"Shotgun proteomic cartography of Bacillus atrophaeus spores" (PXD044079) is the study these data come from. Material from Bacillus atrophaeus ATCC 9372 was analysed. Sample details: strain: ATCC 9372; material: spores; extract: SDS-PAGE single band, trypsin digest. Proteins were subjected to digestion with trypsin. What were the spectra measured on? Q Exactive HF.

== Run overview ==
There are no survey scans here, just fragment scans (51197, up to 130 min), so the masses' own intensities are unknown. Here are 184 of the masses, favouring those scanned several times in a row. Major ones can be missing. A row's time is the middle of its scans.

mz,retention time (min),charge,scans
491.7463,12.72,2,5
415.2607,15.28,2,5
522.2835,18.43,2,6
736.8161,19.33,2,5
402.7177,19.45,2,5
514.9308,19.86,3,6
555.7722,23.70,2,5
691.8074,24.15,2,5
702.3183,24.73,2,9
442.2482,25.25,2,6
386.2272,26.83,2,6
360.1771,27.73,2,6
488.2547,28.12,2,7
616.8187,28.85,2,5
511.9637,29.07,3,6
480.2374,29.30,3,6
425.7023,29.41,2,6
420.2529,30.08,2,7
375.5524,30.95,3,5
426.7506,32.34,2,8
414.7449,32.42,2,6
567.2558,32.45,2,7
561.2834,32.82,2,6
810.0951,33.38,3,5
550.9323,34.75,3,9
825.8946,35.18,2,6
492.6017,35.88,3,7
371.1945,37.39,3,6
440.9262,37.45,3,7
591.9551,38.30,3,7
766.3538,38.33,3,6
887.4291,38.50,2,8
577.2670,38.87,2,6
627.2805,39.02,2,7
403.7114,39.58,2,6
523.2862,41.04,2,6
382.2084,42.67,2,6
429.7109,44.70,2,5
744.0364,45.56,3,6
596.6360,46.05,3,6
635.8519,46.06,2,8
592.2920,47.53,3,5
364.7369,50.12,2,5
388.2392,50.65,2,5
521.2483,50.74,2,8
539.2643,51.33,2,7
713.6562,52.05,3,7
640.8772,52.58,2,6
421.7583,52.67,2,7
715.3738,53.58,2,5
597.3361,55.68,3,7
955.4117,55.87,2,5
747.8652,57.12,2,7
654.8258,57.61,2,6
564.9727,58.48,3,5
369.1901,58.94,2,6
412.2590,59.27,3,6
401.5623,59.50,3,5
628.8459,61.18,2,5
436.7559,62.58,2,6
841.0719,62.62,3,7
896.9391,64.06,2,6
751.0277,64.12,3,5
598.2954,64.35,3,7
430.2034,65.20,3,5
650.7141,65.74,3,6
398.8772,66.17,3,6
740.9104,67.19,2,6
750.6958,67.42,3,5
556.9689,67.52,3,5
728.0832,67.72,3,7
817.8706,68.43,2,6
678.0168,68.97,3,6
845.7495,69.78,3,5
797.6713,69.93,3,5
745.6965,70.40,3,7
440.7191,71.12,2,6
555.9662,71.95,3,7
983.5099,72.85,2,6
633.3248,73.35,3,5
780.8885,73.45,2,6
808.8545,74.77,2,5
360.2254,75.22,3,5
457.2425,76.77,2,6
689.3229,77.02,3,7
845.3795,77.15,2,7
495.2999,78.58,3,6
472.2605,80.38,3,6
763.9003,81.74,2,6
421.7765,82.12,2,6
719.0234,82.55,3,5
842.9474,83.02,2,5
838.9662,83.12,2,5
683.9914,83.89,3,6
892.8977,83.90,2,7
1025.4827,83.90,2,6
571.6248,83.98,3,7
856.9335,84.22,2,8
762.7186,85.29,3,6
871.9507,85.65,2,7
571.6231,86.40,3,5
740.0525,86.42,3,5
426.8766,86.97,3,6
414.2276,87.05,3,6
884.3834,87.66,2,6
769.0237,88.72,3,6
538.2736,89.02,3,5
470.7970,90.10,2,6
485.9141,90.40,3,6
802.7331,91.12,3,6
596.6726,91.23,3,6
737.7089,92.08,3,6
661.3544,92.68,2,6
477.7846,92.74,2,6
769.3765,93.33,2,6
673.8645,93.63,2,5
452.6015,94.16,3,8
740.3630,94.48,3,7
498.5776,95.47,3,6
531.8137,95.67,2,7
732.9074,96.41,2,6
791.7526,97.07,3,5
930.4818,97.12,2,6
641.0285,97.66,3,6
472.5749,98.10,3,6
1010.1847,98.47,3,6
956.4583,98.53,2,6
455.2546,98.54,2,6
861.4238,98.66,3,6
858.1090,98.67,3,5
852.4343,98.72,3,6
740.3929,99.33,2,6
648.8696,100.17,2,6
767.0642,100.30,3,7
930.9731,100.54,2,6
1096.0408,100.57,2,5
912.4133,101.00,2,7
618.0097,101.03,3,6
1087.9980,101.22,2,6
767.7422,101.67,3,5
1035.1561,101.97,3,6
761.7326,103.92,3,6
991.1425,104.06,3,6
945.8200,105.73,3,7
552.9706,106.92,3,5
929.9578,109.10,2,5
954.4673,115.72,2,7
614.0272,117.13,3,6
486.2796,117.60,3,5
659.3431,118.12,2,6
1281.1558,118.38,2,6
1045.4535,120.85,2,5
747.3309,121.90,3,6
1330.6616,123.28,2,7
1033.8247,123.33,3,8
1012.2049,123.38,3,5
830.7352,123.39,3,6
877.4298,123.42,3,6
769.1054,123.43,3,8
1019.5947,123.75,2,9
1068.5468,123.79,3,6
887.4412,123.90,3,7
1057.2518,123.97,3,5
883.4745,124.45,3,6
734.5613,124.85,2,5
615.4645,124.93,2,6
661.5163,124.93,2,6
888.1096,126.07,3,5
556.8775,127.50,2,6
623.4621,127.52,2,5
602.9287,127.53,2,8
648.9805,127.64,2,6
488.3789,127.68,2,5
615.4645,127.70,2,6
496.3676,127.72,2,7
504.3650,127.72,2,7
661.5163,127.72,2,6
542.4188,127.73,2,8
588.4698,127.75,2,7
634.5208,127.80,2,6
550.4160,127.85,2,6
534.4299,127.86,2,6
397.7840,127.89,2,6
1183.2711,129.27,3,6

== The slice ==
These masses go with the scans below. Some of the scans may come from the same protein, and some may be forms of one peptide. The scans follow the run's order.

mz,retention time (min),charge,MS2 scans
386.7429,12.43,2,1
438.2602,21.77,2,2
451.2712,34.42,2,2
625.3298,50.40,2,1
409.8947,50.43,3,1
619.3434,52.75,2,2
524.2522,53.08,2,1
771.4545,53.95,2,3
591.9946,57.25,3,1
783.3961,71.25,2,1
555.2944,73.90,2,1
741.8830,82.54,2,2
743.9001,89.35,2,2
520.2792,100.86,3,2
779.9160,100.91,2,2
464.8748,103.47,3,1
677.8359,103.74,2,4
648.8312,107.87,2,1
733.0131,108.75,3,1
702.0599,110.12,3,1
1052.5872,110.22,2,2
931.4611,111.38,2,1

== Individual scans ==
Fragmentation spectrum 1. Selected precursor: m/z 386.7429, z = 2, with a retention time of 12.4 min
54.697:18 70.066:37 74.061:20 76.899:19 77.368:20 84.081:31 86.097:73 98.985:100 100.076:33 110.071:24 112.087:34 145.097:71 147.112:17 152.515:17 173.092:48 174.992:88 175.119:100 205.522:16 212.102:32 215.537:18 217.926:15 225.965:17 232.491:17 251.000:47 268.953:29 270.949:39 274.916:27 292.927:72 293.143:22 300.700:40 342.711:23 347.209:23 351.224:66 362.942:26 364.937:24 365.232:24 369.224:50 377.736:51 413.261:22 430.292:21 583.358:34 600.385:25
Peak labels: 175.119 (y1 +R) | 430.292 (y3 +VR) | 300.700 (y5(2+) +GI) | 351.224 (y6(2+) +T) | 173.092 (b2 +AT) | 413.261 (y3-17) | 342.711 (y6-17(2+)) | 212.102 (b3-18) | 145.097 (a2) | 377.736 (precursor-18(2+)) | 74.061 (imm. T) | 86.097 (imm. L/I) | 112.087 (imm. R-17)
Top hit: ATGIVRR
Match confidence: 0.55
Source protein: Transcriptional regulator for sigma-G-dependent genes (BATR1942_18890, A0ABM5M3G8), if the peptide is right

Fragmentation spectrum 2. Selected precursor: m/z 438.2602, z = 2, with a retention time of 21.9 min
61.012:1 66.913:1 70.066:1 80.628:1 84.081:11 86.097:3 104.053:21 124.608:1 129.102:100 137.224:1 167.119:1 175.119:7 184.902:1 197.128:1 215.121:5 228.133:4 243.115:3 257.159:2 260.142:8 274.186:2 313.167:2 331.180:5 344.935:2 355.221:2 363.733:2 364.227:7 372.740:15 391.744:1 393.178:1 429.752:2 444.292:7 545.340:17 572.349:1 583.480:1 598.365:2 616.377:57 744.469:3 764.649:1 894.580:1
Peak labels: 175.119 (y1 +R) | 274.186 (y2 +V) | 444.292 (y4 +GI) | 545.340 (y5 +T) | 616.377 (y6 +A) | 744.469 (y7 +K) | 372.740 (y7(2+)) | 260.142 (b2 +MK) | 331.180 (b3 +A) | 257.159 (y2-17) | 598.365 (y6-18) | 363.733 (y7-18(2+)) | 364.227 (y7-17(2+)) | 243.115 (b2-17) | 313.167 (b3-18) | 84.081 (imm. K-17) | 86.097 (imm. L/I) | 104.053 (imm. M)
Top hit: MKATGIVR
Match confidence: 0.99
Source protein: Transcriptional regulator for sigma-G-dependent genes (BATR1942_18890, A0ABM5M3G8)

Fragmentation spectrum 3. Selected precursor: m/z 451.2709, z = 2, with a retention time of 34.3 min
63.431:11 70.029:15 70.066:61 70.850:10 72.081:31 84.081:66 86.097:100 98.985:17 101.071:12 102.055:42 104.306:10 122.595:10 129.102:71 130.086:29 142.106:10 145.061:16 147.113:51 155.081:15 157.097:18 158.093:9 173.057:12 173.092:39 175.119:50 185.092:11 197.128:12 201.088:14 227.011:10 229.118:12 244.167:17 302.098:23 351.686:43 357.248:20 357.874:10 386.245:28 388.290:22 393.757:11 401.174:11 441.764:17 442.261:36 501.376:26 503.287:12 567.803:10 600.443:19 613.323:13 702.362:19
Peak labels: 147.113 (y1 +K) | 388.290 (y3 +LK) | 501.376 (y4 +I) | 600.443 (y5 +V) | 393.757 (y7(2+) +GE) | 173.057 (b2 +DG) | 302.098 (b3 +E) | 129.102 (y1-18) | 130.086 (y1-17) | 145.061 (a2) | 442.261 (precursor-18(2+)) | 72.081 (imm. V) | 84.081 (imm. K-17) | 86.097 (imm. L/I) | 102.055 (imm. E)
Top hit: DGEVILKK
Match confidence: 0.99
Source protein: Transcriptional regulator for sigma-G-dependent genes (BATR1942_18890, A0ABM5M3G8)

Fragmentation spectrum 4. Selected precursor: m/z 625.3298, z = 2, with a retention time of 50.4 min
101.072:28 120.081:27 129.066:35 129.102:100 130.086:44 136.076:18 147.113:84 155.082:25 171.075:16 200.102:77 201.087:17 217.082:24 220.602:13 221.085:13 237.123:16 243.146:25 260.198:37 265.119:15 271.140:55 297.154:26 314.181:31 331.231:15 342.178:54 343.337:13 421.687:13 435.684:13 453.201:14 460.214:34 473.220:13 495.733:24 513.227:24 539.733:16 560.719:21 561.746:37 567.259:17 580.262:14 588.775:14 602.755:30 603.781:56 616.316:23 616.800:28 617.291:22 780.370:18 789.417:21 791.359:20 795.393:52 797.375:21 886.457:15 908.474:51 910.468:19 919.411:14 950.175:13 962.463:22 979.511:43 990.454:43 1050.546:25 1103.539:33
Peak labels: 147.113 (y1 +K) | 260.198 (y2 +L) | 331.231 (y3 +A) | 795.393 (y7) | 908.474 (y8 +I) | 979.511 (y9 +A) | 1050.546 (y10 +A) | 129.066 (b2 +GA) | 200.102 (b3 +A) | 271.140 (b4 +A) | 342.178 (b5 +A) | 791.359 (b9) | 919.411 (b10 +Q) | 990.454 (b11 +A) | 1103.539 (b12 +L) | 129.102 (y1-18) | 130.086 (y1-17) | 101.072 (a2) | 243.146 (a4) | 314.181 (a5) | 962.463 (a11) | 616.316 (precursor-18(2+))
Top hit: GAAAAIAENQALK with a sodium ion in place of a proton (+21.982 Da); the site is not settled
Match confidence: 0.90
Source protein: Alanine dehydrogenase (BATR1942_13785, A0ABM5M0W5)

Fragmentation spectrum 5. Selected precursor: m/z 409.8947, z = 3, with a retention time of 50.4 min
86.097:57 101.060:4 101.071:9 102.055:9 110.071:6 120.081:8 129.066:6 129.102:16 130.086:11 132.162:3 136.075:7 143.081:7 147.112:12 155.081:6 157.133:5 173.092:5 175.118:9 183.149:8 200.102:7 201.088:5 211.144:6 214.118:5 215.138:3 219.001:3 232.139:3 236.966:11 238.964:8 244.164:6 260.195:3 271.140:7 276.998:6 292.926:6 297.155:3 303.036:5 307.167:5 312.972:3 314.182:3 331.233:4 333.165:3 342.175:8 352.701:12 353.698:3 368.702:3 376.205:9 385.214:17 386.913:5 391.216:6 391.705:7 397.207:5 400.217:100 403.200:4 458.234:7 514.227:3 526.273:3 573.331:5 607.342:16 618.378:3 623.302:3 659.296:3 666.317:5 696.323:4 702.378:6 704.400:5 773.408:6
Compared with scan 4, the neutral mass is about 21.98 Da lighter. Shared peaks include scan 4's b2, b3, b4, b5, y1, y2 and y3. Shifted by that mass: that scan's y7 to 773.408.
Peak labels: 147.112 (y1 +K) | 260.195 (y2 +L) | 331.233 (y3 +A) | 573.331 (y5 +NQ) | 702.378 (y6 +E) | 773.408 (y7 +A) | 129.066 (b2 +GA) | 200.102 (b3 +A) | 271.140 (b4 +A) | 342.175 (b5 +A) | 129.102 (y1-18) | 130.086 (y1-17) | 101.071 (a2) | 314.182 (a5) | 214.118 (AAA internal) | 86.097 (imm. L/I) | 102.055 (imm. E)
Top hit: GAAAAIAENQALK
Match confidence: 0.99
Source protein: Alanine dehydrogenase (BATR1942_13785, A0ABM5M0W5)

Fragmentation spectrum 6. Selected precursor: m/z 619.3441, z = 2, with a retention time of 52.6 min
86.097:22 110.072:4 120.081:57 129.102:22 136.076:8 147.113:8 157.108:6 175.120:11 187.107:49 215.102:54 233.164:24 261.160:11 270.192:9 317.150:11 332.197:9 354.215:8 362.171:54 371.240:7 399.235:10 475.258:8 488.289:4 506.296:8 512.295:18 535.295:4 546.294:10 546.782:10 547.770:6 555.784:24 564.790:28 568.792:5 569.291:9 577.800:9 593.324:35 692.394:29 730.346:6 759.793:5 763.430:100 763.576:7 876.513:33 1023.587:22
Peak labels: 147.113 (y1 +K) | 506.296 (y5) | 593.324 (y6 +S) | 692.394 (y7 +V) | 763.430 (y8 +A) | 876.513 (y9 +I) | 1023.587 (y10 +F) | 512.295 (y10(2+)) | 215.102 (b2 +DV) | 362.171 (b3 +F) | 475.258 (b4 +I) | 546.294 (b5 +A) | 129.102 (y1-18) | 187.107 (a2) | 233.164 (FI-28 internal) | 261.160 (FI internal) | 332.197 (FIA internal) | 86.097 (imm. L/I) | 120.081 (imm. F)
Top hit: DVFIAVSGSSKK
Match confidence: 0.99
Source protein: Transcriptional regulator for sigma-G-dependent genes (BATR1942_18890, A0ABM5M3G8)

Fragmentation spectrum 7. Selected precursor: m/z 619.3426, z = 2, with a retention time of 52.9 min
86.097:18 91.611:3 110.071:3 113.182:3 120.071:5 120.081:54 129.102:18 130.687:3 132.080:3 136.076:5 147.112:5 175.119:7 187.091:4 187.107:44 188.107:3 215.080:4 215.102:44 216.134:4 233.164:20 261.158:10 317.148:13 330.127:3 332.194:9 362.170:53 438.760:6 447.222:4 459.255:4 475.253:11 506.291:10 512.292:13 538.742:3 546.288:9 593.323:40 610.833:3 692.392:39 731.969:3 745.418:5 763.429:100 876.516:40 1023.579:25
The same precursor as scan 6 and at about the same time. Recurring here: that scan's y1, y5, y6, y7, y8, y9, y10 and y10(2+).
Peak labels: 147.112 (y1 +K) | 506.291 (y5) | 593.323 (y6 +S) | 692.392 (y7 +V) | 763.429 (y8 +A) | 876.516 (y9 +I) | 438.760 (y9(2+)) | 1023.579 (y10 +F) | 512.292 (y10(2+)) | 215.102 (b2 +DV) | 362.170 (b3 +F) | 475.253 (b4 +I) | 546.288 (b5 +A) | 129.102 (y1-18) | 745.418 (y8-18) | 187.107 (a2) | 610.833 (precursor-17(2+)) | 216.134 (SK internal) | 233.164 (FI-28 internal) | 261.158 (FI internal) | 332.194 (FIA internal) | 86.097 (imm. L/I) | 120.081 (imm. F)
Top hit: DVFIAVSGSSKK
Match confidence: 0.99
Source protein: Transcriptional regulator for sigma-G-dependent genes (BATR1942_18890, A0ABM5M3G8)

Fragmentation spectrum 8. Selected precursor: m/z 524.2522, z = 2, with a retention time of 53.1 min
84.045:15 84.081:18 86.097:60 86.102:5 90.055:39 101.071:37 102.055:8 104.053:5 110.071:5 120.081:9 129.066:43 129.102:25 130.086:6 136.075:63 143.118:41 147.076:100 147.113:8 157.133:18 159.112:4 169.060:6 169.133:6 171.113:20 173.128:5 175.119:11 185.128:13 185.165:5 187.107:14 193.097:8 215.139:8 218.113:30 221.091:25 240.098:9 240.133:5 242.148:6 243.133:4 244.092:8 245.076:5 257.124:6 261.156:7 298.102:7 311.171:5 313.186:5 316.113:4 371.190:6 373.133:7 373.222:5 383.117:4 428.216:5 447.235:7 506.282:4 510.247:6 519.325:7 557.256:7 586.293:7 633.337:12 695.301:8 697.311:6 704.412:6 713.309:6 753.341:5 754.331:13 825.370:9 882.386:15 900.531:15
Peak labels: 90.055 (y1 +A) | 147.076 (y2 +G) | 218.113 (y3 +A) | 185.128 (b2 +AL) | 313.186 (b3 +Q) | 428.216 (b4 +D) | 557.256 (b5 +E) | 129.066 (y2-18) | 713.309 (b7-18) | 157.133 (a2) | 373.133 (QDE internal) | 84.045 (imm. E-18) | 86.097 (imm. L/I) | 101.071 (imm. Q) | 102.055 (imm. E)
Top hit: ALQDESSVAGA
Match confidence: 0.99
Source protein: Alanine dehydrogenase (BATR1942_13785, A0ABM5M0W5)

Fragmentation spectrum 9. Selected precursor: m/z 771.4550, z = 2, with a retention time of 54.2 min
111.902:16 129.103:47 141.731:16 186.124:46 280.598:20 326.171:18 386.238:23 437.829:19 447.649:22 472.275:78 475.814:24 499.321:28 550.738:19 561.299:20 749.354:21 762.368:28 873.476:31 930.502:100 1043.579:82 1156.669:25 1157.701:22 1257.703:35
Peak labels: 561.299 (y6) | 873.476 (y10) | 930.502 (y11 +G) | 1043.579 (y12 +I) | 1156.669 (y13 +I) | 1257.703 (y14 +T) | 186.124 (b2 +GK) | 386.238 (b4 +VT) | 499.321 (b5 +I) | 129.103 (y1-18)
Top hit: GKVTIIGGGVVGTNAAK
Match confidence: 0.90
Source protein: Alanine dehydrogenase (BATR1942_13785, A0ABM5M0W5)

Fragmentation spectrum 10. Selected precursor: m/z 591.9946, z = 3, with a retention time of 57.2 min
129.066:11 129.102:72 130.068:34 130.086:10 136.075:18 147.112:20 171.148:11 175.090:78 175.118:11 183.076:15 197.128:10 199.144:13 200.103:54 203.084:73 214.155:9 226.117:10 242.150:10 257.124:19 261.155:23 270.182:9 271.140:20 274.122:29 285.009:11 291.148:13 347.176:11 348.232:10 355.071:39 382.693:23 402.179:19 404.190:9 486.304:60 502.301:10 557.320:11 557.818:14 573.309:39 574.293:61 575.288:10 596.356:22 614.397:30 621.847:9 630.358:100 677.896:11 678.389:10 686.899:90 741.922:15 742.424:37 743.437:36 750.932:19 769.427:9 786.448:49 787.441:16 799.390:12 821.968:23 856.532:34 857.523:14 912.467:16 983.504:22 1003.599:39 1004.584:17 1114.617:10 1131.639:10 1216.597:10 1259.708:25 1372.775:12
Peak labels: 147.112 (y1 +K) | 261.155 (y3 +GG) | 486.304 (y5 +PK) | 614.397 (y6 +K) | 743.437 (y7 +E) | 856.532 (y8 +L) | 1003.599 (y9 +F) | 502.301 (y9(2+)) | 1131.639 (y10 +Q) | 1259.708 (y12 +GA) | 630.358 (y12(2+)) | 1372.775 (y13 +I) | 686.899 (y13(2+)) | 750.932 (y14(2+) +Q) | 786.448 (y15(2+) +A) | 821.968 (y16(2+) +A) | 203.084 (b2 +MA) | 274.122 (b3 +A) | 402.179 (b4 +Q) | 129.102 (y1-18) | 130.086 (y1-17) | 1114.617 (y10-17) | 557.320 (y10-18(2+)) | 557.818 (y10-17(2+)) | 621.847 (y12-17(2+)) | 677.896 (y13-18(2+)) | 678.389 (y13-17(2+)) | 741.922 (y14-18(2+)) | 742.424 (y14-17(2+)) | 175.090 (a2) | 129.066 (GA internal) | 200.103 (AQ internal) | 214.155 (QI-28 internal) | 242.150 (QI internal) | 257.124 (GAQ internal) | 271.140 (AAQ internal) | 404.190 (GAQF internal)
Top hit: MAAQIGAQFLEKPKGGK
Match confidence: 0.99
Source protein: Alanine dehydrogenase (BATR1942_13785, A0ABM5M0W5)

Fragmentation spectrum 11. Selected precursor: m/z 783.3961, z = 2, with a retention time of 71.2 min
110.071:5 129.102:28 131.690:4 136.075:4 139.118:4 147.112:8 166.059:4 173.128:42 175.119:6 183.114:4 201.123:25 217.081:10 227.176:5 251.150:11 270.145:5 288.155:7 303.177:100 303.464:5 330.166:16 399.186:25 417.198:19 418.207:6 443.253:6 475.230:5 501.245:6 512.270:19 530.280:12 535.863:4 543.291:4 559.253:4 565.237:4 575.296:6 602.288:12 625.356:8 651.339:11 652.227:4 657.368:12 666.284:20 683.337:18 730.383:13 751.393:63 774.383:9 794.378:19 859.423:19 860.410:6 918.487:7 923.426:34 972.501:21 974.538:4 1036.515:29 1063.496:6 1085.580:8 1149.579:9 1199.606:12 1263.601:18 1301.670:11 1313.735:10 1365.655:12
Peak labels: 175.119 (y1 +R) | 303.177 (y2 +Q) | 418.207 (y3 +D) | 565.237 (y4 +M[+15.9949]) | 666.284 (y5 +T) | 794.378 (y6 +K) | 923.426 (y7 +E) | 1036.515 (y8 +L) | 1149.579 (y9 +L) | 575.296 (y9(2+)) | 1365.655 (y11 +SE) | 683.337 (y11(2+)) | 201.123 (b2 +SI) | 288.155 (b3 +S) | 417.198 (b4 +E) | 530.280 (b5 +L) | 1263.601 (b11) | 602.288 (y5-64) | 730.383 (y6-64) | 859.423 (y7-64) | 1301.670 (y11-64) | 651.339 (y11-64(2+)) | 183.114 (b2-18) | 270.145 (b3-18) | 399.186 (b4-18) | 512.270 (b5-18) | 625.356 (b6-18) | 1199.606 (b11-64) | 173.128 (a2) | 751.393 (precursor-64(2+)) | 774.383 (precursor-18(2+)) | 217.081 (SE internal) | 227.176 (LL internal) | 330.166 (ISE internal)
Top hit: SISELLEKTM[+15.9949]DQR
Match confidence: 0.99
Source protein: Transcriptional regulator for sigma-G-dependent genes (BATR1942_18890, A0ABM5M3G8)

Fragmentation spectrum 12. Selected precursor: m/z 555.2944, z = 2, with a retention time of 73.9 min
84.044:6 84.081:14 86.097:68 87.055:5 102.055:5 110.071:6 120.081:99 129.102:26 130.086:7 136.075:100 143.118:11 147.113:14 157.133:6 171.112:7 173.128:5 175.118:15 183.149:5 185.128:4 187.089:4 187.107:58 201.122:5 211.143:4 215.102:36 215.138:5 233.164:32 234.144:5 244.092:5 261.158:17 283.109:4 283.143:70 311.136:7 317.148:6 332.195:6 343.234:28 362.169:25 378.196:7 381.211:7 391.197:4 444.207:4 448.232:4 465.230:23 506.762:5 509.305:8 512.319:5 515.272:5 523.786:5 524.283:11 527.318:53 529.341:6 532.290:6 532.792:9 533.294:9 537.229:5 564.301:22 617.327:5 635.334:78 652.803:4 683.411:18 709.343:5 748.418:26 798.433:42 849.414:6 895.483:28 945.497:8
Compared with scan 7, this peptide measures about 128.10 Da lighter. Shared peaks include scan 7's b2, b3 and y1. Shifted by that mass: that scan's y5 to 378.196 (y4 here), y6 to 465.230 (y5 here), y7 to 564.301 (y6 here), y8 to 635.334 (y7 here), y9 to 748.418 (y8 here).
Peak labels: 147.113 (y1 +K) | 234.144 (y2 +S) | 378.196 (y4 +GS) | 465.230 (y5 +S) | 564.301 (y6 +V) | 635.334 (y7 +A) | 748.418 (y8 +I) | 895.483 (y9 +F) | 215.102 (b2 +DV) | 362.169 (b3 +F) | 129.102 (y1-18) | 130.086 (y1-17) | 617.327 (y7-18) | 187.107 (a2) | 143.118 (AV-28 internal) | 157.133 (IA-28 internal) | 171.112 (AV internal) | 185.128 (IA internal) | 233.164 (FI-28 internal) | 261.158 (FI internal) | 332.195 (FIA internal) | 84.081 (imm. K-17) | 86.097 (imm. L/I) | 120.081 (imm. F)
Top hit: DVFIAVSGSSK
Match confidence: 0.99
Source protein: Transcriptional regulator for sigma-G-dependent genes (BATR1942_18890, A0ABM5M3G8)

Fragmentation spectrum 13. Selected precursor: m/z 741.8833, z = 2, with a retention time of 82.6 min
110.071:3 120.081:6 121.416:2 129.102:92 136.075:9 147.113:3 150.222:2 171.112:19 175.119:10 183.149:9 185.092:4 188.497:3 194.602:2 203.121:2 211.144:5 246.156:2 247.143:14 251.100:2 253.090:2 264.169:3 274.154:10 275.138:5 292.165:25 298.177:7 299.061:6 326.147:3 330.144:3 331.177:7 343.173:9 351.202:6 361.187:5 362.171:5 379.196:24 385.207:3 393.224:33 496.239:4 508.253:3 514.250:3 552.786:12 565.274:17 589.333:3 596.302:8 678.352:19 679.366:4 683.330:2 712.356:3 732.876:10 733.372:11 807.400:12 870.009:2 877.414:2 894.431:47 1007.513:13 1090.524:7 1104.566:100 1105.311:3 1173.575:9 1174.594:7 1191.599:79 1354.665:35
Peak labels: 175.119 (y1 +R) | 246.156 (y2 +A) | 393.224 (y3 +F) | 508.253 (y4 +D) | 565.274 (y5 +G) | 678.352 (y6 +L) | 807.400 (y7 +E) | 894.431 (y8 +S) | 1007.513 (y9 +I) | 1104.566 (y10 +P) | 552.786 (y10(2+)) | 1191.599 (y11 +S) | 596.302 (y11(2+)) | 1354.665 (y12 +Y) | 292.165 (b2 +KY) | 379.196 (b3 +S) | 589.333 (b5 +PI) | 274.154 (b2-18) | 275.138 (b2-17) | 361.187 (b3-18) | 362.171 (b3-17) | 264.169 (a2) | 351.202 (a3) | 732.876 (precursor-18(2+)) | 733.372 (precursor-17(2+)) | 171.112 (LG internal) | 183.149 (PI-28 internal) | 185.092 (SP internal) | 211.144 (PI internal) | 251.100 (YS internal) | 298.177 (SPI internal) | 385.207 (SPIS internal) | 120.081 (imm. F) | 136.075 (imm. Y)
Top hit: KYSPISELGDFAR
Match confidence: 0.99
Source protein: Transcriptional regulator for sigma-G-dependent genes (BATR1942_18890, A0ABM5M3G8)

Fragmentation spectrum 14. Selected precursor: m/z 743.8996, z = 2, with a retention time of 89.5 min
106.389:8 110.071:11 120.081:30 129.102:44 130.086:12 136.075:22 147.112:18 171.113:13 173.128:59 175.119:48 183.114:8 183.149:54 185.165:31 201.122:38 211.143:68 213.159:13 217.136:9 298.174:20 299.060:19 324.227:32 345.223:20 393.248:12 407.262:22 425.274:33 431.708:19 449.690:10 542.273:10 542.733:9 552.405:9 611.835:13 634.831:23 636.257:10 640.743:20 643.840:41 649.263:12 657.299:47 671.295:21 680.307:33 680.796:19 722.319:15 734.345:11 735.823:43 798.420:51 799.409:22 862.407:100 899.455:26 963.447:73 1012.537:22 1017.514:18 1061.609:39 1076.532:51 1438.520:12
Peak labels: 175.119 (y1 +R) | 862.407 (y8) | 431.708 (y8(2+)) | 963.447 (y9 +T) | 1076.532 (y10 +L) | 643.840 (y12(2+) +PL) | 201.122 (b2 +SL) | 298.174 (b3 +P) | 899.455 (y9-64) | 1012.537 (y10-64) | 634.831 (y12-18(2+)) | 183.114 (b2-18) | 393.248 (b4-18) | 173.128 (a2) | 324.227 (LPL internal) | 425.274 (PLLT internal)
Top hit: SLPLLTPM[+15.9949]SEVAGR
Match confidence: 0.90
Source protein: Alanine dehydrogenase (BATR1942_13785, A0ABM5M0W5)

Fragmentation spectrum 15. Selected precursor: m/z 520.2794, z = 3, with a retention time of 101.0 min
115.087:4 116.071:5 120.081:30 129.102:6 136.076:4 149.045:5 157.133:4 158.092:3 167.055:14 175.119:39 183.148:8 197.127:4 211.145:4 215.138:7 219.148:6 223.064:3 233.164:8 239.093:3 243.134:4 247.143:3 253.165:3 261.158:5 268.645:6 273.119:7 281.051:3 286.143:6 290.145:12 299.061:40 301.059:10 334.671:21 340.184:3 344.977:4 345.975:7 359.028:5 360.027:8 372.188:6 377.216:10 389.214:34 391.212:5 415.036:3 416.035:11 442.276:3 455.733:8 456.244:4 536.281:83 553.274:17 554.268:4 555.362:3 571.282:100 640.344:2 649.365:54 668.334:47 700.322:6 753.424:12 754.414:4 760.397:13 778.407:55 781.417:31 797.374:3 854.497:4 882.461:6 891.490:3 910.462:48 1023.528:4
Peak labels: 175.119 (y1 +R) | 290.145 (y2 +D) | 389.214 (y3 +V) | 536.281 (y4 +F) | 268.645 (y4(2+)) | 649.365 (y5 +I) | 778.407 (y6 +E) | 891.490 (y7 +L) | 571.282 (b5) | 286.143 (b5(2+)) | 668.334 (b6 +P) | 334.671 (b6(2+)) | 781.417 (b7 +L) | 391.212 (b7(2+)) | 910.462 (b8 +E) | 455.733 (b8(2+)) | 158.092 (y1-17) | 273.119 (y2-17) | 372.188 (y3-17) | 760.397 (y6-18) | 253.165 (b2-17) | 553.274 (b5-18) | 640.344 (a6) | 753.424 (a7) | 882.461 (a8) | 183.148 (PL-28 internal) | 211.145 (PL internal) | 215.138 (LE-28 internal) | 219.148 (FV-28 internal) | 233.164 (IF-28 internal) | 243.134 (LE internal) | 247.143 (FV internal) | 261.158 (IF internal) | 340.184 (PLE internal) | 120.081 (imm. F)
Top hit: IREGDPLEIFVDR
Match confidence: 0.99
Source protein: Transcriptional regulator for sigma-G-dependent genes (BATR1942_18890, A0ABM5M3G8)

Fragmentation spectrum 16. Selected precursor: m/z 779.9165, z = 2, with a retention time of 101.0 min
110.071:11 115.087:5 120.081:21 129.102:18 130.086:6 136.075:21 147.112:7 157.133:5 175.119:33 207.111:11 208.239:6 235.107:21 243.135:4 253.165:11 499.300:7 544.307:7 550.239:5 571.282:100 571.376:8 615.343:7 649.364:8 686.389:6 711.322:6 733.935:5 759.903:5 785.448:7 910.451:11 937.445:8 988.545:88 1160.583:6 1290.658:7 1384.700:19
Same neutral mass as scan 15, in a different charge state and at about the same time. Recurring here: that scan's b5, b8, y1 and y5.
Peak labels: 175.119 (y1 +R) | 649.364 (y5) | 988.545 (y8 +PLE) | 1160.583 (y10 +GD) | 571.282 (b5) | 910.451 (b8 +PLE) | 1384.700 (b12) | 253.165 (b2-17) | 243.135 (LE internal) | 120.081 (imm. F)
Top hit: IREGDPLEIFVDR
Match confidence: 0.90
Source protein: Transcriptional regulator for sigma-G-dependent genes (BATR1942_18890, A0ABM5M3G8)

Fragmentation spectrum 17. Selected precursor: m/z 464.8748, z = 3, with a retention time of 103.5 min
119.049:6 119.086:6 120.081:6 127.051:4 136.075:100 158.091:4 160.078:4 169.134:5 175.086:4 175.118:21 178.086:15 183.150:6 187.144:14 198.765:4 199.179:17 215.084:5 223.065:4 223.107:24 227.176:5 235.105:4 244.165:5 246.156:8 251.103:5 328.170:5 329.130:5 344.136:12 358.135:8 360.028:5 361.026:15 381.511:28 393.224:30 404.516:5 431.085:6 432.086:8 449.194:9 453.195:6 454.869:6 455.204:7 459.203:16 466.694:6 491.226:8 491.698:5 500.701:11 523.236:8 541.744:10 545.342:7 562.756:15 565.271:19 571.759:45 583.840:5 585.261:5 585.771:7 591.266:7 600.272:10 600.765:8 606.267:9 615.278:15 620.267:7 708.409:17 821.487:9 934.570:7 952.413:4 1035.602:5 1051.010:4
Against scan 13, this peptide measures about 90.15 Da lighter. Shared peaks include scan 13's y1, y2, y3 and y5.
Peak labels: 175.118 (y1 +R) | 246.156 (y2 +A) | 393.224 (y3 +F) | 565.271 (y5 +GD) | 466.694 (y8(2+) +SE[+37.9469]L) | 523.236 (y9(2+) +I) | 571.759 (y10(2+) +P) | 381.511 (y10(3+)) | 615.278 (y11(2+) +S) | 251.103 (b2 +YS) | 158.091 (y1-17) | 491.226 (y4-17) | 562.756 (y10-18(2+)) | 606.267 (y11-18(2+)) | 223.107 (a2) | 459.203 (precursor-17(3+)) | 120.081 (imm. F) | 136.075 (imm. Y)
Top hit: YSPISELGDFAR + a calcium ion in place of two protons (+37.947 Da) (site open)
Match confidence: 0.90
Source protein: Transcriptional regulator for sigma-G-dependent genes (BATR1942_18890, A0ABM5M3G8)

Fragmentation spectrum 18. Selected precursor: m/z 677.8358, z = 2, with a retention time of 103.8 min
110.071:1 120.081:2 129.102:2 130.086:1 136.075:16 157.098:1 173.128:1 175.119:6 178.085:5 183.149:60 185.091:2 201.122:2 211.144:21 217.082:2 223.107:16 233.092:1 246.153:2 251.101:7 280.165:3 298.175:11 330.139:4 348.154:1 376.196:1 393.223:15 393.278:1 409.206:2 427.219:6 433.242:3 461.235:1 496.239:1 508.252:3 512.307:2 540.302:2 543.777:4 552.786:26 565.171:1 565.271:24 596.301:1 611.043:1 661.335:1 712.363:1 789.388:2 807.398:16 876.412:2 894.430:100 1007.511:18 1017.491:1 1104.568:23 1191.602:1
Against scan 17, this peptide measures about 37.95 Da lighter. Recurring here: scan 17's b2, y1, y2, y3 and y5. Moved by the same mass, divided by the ion's charge: that scan's y10(2+) to 552.786, y11(2+) to 596.301.
Peak labels: 175.119 (y1 +R) | 246.153 (y2 +A) | 393.223 (y3 +F) | 508.252 (y4 +D) | 565.271 (y5 +G) | 807.398 (y7 +EL) | 894.430 (y8 +S) | 1007.511 (y9 +I) | 1104.568 (y10 +P) | 552.786 (y10(2+)) | 1191.602 (y11 +S) | 596.301 (y11(2+)) | 251.101 (b2 +YS) | 348.154 (b3 +P) | 461.235 (b4 +I) | 376.196 (y3-17) | 789.388 (y7-18) | 876.412 (y8-18) | 543.777 (y10-18(2+)) | 233.092 (b2-18) | 223.107 (a2) | 433.242 (a4) | 157.098 (SP-28 internal) | 173.128 (IS-28 internal) | 183.149 (PI-28 internal) | 185.091 (SP internal) | 201.122 (IS internal) | 211.144 (PI internal) | 217.082 (SE internal) | 280.165 (SPI-18 internal) | 298.175 (SPI internal) | 427.219 (PISE internal) | 540.302 (PISEL internal) | 120.081 (imm. F) | 136.075 (imm. Y)
Top hit: YSPISELGDFAR
Match confidence: 0.99
Source protein: Transcriptional regulator for sigma-G-dependent genes (BATR1942_18890, A0ABM5M3G8)

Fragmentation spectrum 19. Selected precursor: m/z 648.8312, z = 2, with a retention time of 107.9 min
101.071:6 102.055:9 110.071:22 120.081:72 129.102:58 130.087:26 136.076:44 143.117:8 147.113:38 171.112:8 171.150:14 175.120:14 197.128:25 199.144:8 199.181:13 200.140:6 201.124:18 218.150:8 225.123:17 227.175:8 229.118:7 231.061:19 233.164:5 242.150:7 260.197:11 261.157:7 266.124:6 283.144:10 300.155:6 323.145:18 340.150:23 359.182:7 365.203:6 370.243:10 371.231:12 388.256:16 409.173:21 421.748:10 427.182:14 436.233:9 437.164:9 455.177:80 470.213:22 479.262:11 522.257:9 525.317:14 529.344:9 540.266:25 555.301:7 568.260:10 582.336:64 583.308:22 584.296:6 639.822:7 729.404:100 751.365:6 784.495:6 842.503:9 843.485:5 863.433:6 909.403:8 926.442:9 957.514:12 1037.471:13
Peak labels: 147.113 (y1 +K) | 260.197 (y2 +I) | 388.256 (y3 +Q) | 525.317 (y4 +H) | 582.336 (y5 +G) | 729.404 (y6 +F) | 365.203 (y6(2+)) | 421.748 (y7(2+) +I) | 957.514 (y8 +D) | 479.262 (y8(2+)) | 225.123 (b2 +[-17.0265]-QL) | 340.150 (b3 +D) | 455.177 (b4 +D) | 568.260 (b5 +I) | 909.403 (b8 +FGH) | 1037.471 (b9 +Q) | 129.102 (y1-18) | 130.087 (y1-17) | 370.243 (y3-18) | 371.231 (y3-17) | 437.164 (b4-18) | 197.128 (a2) | 427.182 (a4) | 540.266 (a5) | 639.822 (precursor-18(2+)) | 201.124 (LD-28 internal) | 229.118 (LD internal) | 231.061 (DD internal) | 233.164 (IF-28 internal) | 242.150 (QI internal) | 261.157 (IF internal) | 266.124 (HQ internal) | 323.145 (GHQ internal) | 436.233 (GHQI internal) | 470.213 (FGHQ internal) | 101.071 (imm. Q) | 110.071 (imm. H) | 120.081 (imm. F)
Top hit: [-17.0265]-QLDDIFGHQIK
Match confidence: 0.99
Source protein: Alanine dehydrogenase (BATR1942_13785, A0ABM5M0W5)

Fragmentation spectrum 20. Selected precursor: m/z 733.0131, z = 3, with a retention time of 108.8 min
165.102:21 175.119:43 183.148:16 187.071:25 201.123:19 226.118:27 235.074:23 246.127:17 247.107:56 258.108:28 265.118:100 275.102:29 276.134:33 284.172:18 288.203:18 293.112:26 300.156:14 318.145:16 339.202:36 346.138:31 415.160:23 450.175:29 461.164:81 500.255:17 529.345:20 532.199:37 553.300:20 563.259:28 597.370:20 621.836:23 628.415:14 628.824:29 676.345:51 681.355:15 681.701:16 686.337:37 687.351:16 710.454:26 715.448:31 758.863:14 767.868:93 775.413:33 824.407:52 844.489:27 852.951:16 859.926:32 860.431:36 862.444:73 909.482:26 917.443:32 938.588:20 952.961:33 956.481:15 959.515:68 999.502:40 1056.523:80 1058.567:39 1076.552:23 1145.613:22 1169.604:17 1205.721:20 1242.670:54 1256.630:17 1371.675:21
Peak labels: 175.119 (y1 +R) | 450.175 (y3 +C[+57.0215]D) | 563.259 (y4 +I) | 676.345 (y5 +L) | 775.413 (y6 +V) | 862.444 (y7 +S) | 999.502 (y8 +H) | 500.255 (y8(2+)) | 1056.523 (y9 +G) | 1169.604 (y10 +L) | 1256.630 (y11 +S) | 628.824 (y11(2+)) | 1371.675 (y12 +D) | 686.337 (y12(2+)) | 767.868 (y13(2+) +Y) | 824.407 (y14(2+) +L) | 859.926 (y15(2+) +A) | 917.443 (y16(2+) +D) | 952.961 (y17(2+) +A) | 293.112 (b2 +EY) | 758.863 (y13-18(2+)) | 275.102 (b2-18) | 346.138 (b3-18) | 461.164 (b4-18) | 532.199 (b5-18) | 265.118 (a2) | 187.071 (AD internal) | 201.123 (SL internal) | 258.108 (ADA internal) | 300.156 (DAL internal) | 860.431 (y15(2+) isotope)
Top hit: EYADALYDSLGHSVLIC[+57.0215]DR
Match confidence: 0.99
Source protein: Transcriptional regulator for sigma-G-dependent genes (BATR1942_18890, A0ABM5M3G8)
Probably co-isolated: FQPIQVDQPSVDESVQILR, charge 3, m/z 733.39; its peaks: 276.134 (b2) | 288.203 (y2) | 529.345 (y4) | 628.415 (y5) | 715.448 (y6) | 844.489 (y7) | 956.481 (b8) | 959.515 (y8) | 1145.613 (y10) | 1242.670 (y11)

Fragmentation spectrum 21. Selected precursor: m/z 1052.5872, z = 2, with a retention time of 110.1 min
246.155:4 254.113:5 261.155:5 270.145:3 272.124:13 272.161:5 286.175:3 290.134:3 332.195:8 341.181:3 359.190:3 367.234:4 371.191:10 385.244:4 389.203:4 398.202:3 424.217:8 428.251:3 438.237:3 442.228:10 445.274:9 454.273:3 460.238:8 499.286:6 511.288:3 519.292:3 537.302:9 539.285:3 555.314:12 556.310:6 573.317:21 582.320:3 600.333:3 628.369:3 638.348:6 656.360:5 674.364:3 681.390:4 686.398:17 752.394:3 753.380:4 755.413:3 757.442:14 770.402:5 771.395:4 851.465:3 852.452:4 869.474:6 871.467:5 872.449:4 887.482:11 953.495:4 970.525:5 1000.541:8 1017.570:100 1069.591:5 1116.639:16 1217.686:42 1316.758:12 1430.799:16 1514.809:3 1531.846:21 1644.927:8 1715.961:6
Peak labels: 261.155 (y2 +NK) | 332.195 (y3 +A) | 445.274 (y4 +I) | 1017.570 (y9) | 1116.639 (y10 +V) | 1217.686 (y11 +T) | 1316.758 (y12 +V) | 1430.799 (y13 +N) | 1644.927 (y15 +LT) | 1715.961 (y16 +A) | 290.134 (b3 +TST) | 389.203 (b4 +V) | 460.238 (b5 +A) | 573.317 (b6 +L) | 674.364 (b7 +T) | 887.482 (b9 +NV) | 1531.846 (b15) | 428.251 (y4-17) | 556.310 (y5-17) | 1000.541 (y9-17) | 272.124 (b3-18) | 371.191 (b4-18) | 442.228 (b5-18) | 555.314 (b6-18) | 656.360 (b7-18) | 770.402 (b8-18) | 771.395 (b8-17) | 869.474 (b9-18) | 970.525 (b10-18) | 1069.591 (b11-18) | 1514.809 (b15-17) | 272.161 (TVA internal) | 286.175 (ALT internal) | 359.190 (STVA internal) | 385.244 (TVAL internal)
Top hit: TSTVALTNVTVPYALQIANK
Match confidence: 0.99
Source protein: Alanine dehydrogenase (BATR1942_13785, A0ABM5M0W5)

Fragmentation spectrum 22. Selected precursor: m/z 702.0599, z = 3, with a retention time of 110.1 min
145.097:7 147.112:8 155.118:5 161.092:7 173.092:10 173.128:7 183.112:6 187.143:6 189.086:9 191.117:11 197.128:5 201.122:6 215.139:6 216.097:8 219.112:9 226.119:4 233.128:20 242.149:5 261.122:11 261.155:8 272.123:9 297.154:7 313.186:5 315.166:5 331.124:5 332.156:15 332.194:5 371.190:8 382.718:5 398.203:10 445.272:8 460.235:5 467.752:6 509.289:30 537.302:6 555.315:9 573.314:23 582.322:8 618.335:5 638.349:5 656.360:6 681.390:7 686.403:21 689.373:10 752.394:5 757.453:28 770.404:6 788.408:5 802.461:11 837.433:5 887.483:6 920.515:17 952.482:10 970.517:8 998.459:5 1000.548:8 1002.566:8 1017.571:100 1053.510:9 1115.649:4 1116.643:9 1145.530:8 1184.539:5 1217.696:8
The same neutral mass as scan 21, at another charge and at about the same time. Recurring here: scan 21's b6, b9, y2, y3, y4, y9, y10 and y11.
Peak labels: 147.112 (y1 +K) | 261.155 (y2 +N) | 332.194 (y3 +A) | 445.272 (y4 +I) | 757.453 (y7 +ALQ) | 920.515 (y8 +Y) | 1017.571 (y9 +P) | 509.289 (y9(2+)) | 1116.643 (y10 +V) | 1217.696 (y11 +T) | 189.086 (b2 +TS) | 460.235 (b5 +TVA) | 573.314 (b6 +L) | 788.408 (b8 +TN) | 887.483 (b9 +V) | 315.166 (y3-17) | 1000.548 (y9-17) | 272.123 (b3-18) | 371.190 (b4-18) | 555.315 (b6-18) | 656.360 (b7-18) | 770.404 (b8-18) | 970.517 (b10-18) | 161.092 (a2) | 173.128 (TV-28 internal) | 183.112 (TV-18 internal) | 187.143 (LT-28 internal) | 197.128 (VP internal) | 201.122 (TV internal) | 215.139 (LT internal) | 233.128 (PY-28 internal) | 242.149 (LQ internal) | 261.122 (PY internal) | 313.186 (ALQ internal)
Top hit: TSTVALTNVTVPYALQIANK
Match confidence: 0.99
Source protein: Alanine dehydrogenase (BATR1942_13785, A0ABM5M0W5)
Probably co-isolated: TNDVAGDGTTTATVLAQAMIR, charge 3, m/z 702.69; its peaks: 216.097 (b2) | 331.124 (b3) | 618.335 (y5) | 689.373 (y6) | 802.461 (y7) | 1002.566 (y9)

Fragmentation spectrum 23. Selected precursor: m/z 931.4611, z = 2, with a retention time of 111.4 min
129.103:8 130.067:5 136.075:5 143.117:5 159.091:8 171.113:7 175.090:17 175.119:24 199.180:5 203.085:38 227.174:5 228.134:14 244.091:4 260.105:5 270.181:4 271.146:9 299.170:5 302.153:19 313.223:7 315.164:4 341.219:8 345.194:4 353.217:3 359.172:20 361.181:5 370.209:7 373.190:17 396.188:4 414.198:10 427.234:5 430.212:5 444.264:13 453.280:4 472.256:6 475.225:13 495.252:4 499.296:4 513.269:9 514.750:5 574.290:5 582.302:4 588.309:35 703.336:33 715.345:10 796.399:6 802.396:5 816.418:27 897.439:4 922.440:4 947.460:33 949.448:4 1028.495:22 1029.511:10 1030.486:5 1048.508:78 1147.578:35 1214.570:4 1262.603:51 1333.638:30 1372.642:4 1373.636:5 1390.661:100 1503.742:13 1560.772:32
Peak labels: 175.119 (y1 +R) | 361.181 (y3 +AD) | 475.225 (y4 +N) | 588.309 (y5 +L) | 703.336 (y6 +D) | 816.418 (y7 +I) | 947.460 (y8 +M) | 1048.508 (y9 +T) | 1147.578 (y10 +V) | 574.290 (y10(2+)) | 1262.603 (y11 +D) | 1333.638 (y12 +A) | 1390.661 (y13 +G) | 1503.742 (y14 +L) | 1560.772 (y15 +G) | 203.085 (b2 +MA) | 302.153 (b3 +V) | 359.172 (b4 +G) | 472.256 (b5 +L) | 715.345 (b8 +GAD) | 1372.642 (y13-18) | 1373.636 (y13-17) | 582.302 (b7-18) | 796.399 (b9-18) | 1028.495 (b11-18) | 175.090 (a2) | 444.264 (a5) | 143.117 (AV-28 internal) | 171.113 (AV internal) | 228.134 (LN internal) | 244.091 (GAD internal) | 270.181 (VGL internal) | 299.170 (LNA internal) | 341.219 (AVGL internal) | 414.198 (DLNA internal)
Top hit: MAVGLGADVTMIDLNADR
Match confidence: 0.99
Source protein: Alanine dehydrogenase (BATR1942_13785, A0ABM5M0W5)

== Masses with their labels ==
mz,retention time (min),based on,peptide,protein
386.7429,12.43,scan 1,ATGIVRR (uncertain),"Transcriptional regulator for sigma-G-dependent genes (A0ABM5M3G8), if the peptide is right"
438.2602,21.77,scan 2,MKATGIVR,Transcriptional regulator for sigma-G-dependent genes (A0ABM5M3G8)
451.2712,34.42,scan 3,DGEVILKK,Transcriptional regulator for sigma-G-dependent genes (A0ABM5M3G8)
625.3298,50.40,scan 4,"GAAAAIAENQALK plus a sodium ion in place of a proton (+21.982 Da), site not determined",Alanine dehydrogenase (A0ABM5M0W5)
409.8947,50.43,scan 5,GAAAAIAENQALK,Alanine dehydrogenase (A0ABM5M0W5)
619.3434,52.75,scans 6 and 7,DVFIAVSGSSKK,Transcriptional regulator for sigma-G-dependent genes (A0ABM5M3G8)
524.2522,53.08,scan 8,ALQDESSVAGA,Alanine dehydrogenase (A0ABM5M0W5)
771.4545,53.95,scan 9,GKVTIIGGGVVGTNAAK,Alanine dehydrogenase (A0ABM5M0W5)
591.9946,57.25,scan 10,MAAQIGAQFLEKPKGGK,Alanine dehydrogenase (A0ABM5M0W5)
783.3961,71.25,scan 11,SISELLEKTM[+15.9949]DQR,Transcriptional regulator for sigma-G-dependent genes (A0ABM5M3G8)
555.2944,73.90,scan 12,DVFIAVSGSSK,Transcriptional regulator for sigma-G-dependent genes (A0ABM5M3G8)
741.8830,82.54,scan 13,KYSPISELGDFAR,Transcriptional regulator for sigma-G-dependent genes (A0ABM5M3G8)
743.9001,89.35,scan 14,SLPLLTPM[+15.9949]SEVAGR,Alanine dehydrogenase (A0ABM5M0W5)
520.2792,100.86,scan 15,IREGDPLEIFVDR,Transcriptional regulator for sigma-G-dependent genes (A0ABM5M3G8)
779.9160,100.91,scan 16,IREGDPLEIFVDR,Transcriptional regulator for sigma-G-dependent genes (A0ABM5M3G8)
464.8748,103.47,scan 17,"YSPISELGDFAR, carrying a calcium ion in place of two protons (+37.947 Da) at an undetermined site",Transcriptional regulator for sigma-G-dependent genes (A0ABM5M3G8)
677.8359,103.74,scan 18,YSPISELGDFAR,Transcriptional regulator for sigma-G-dependent genes (A0ABM5M3G8)
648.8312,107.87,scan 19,[-17.0265]-QLDDIFGHQIK,Alanine dehydrogenase (A0ABM5M0W5)
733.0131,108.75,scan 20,EYADALYDSLGHSVLIC[+57.0215]DR,Transcriptional regulator for sigma-G-dependent genes (A0ABM5M3G8)
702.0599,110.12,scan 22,TSTVALTNVTVPYALQIANK,Alanine dehydrogenase (A0ABM5M0W5)
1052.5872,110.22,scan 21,TSTVALTNVTVPYALQIANK,Alanine dehydrogenase (A0ABM5M0W5)
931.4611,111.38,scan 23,MAVGLGADVTMIDLNADR,Alanine dehydrogenase (A0ABM5M0W5)

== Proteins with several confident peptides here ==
- Scans 2, 3, 6, 7, 11, 12, 13, 15, 16, 17, 18 and 20: 9 peptides of Transcriptional regulator for sigma-G-dependent genes (BATR1942_18890, A0ABM5M3G8). These scans cover residues 1-8, 28-91 and 97-109 of its 178 residues. Scan 1 may belong here too.
- Scans 4, 5, 8, 9, 10, 14, 19, 21, 22 and 23: 8 peptides of Alanine dehydrogenase (BATR1942_13785, A0ABM5M0W5). These scans cover residues 124-154, 167-201, 204-214, 307-339 and 368-378 of its 378 residues.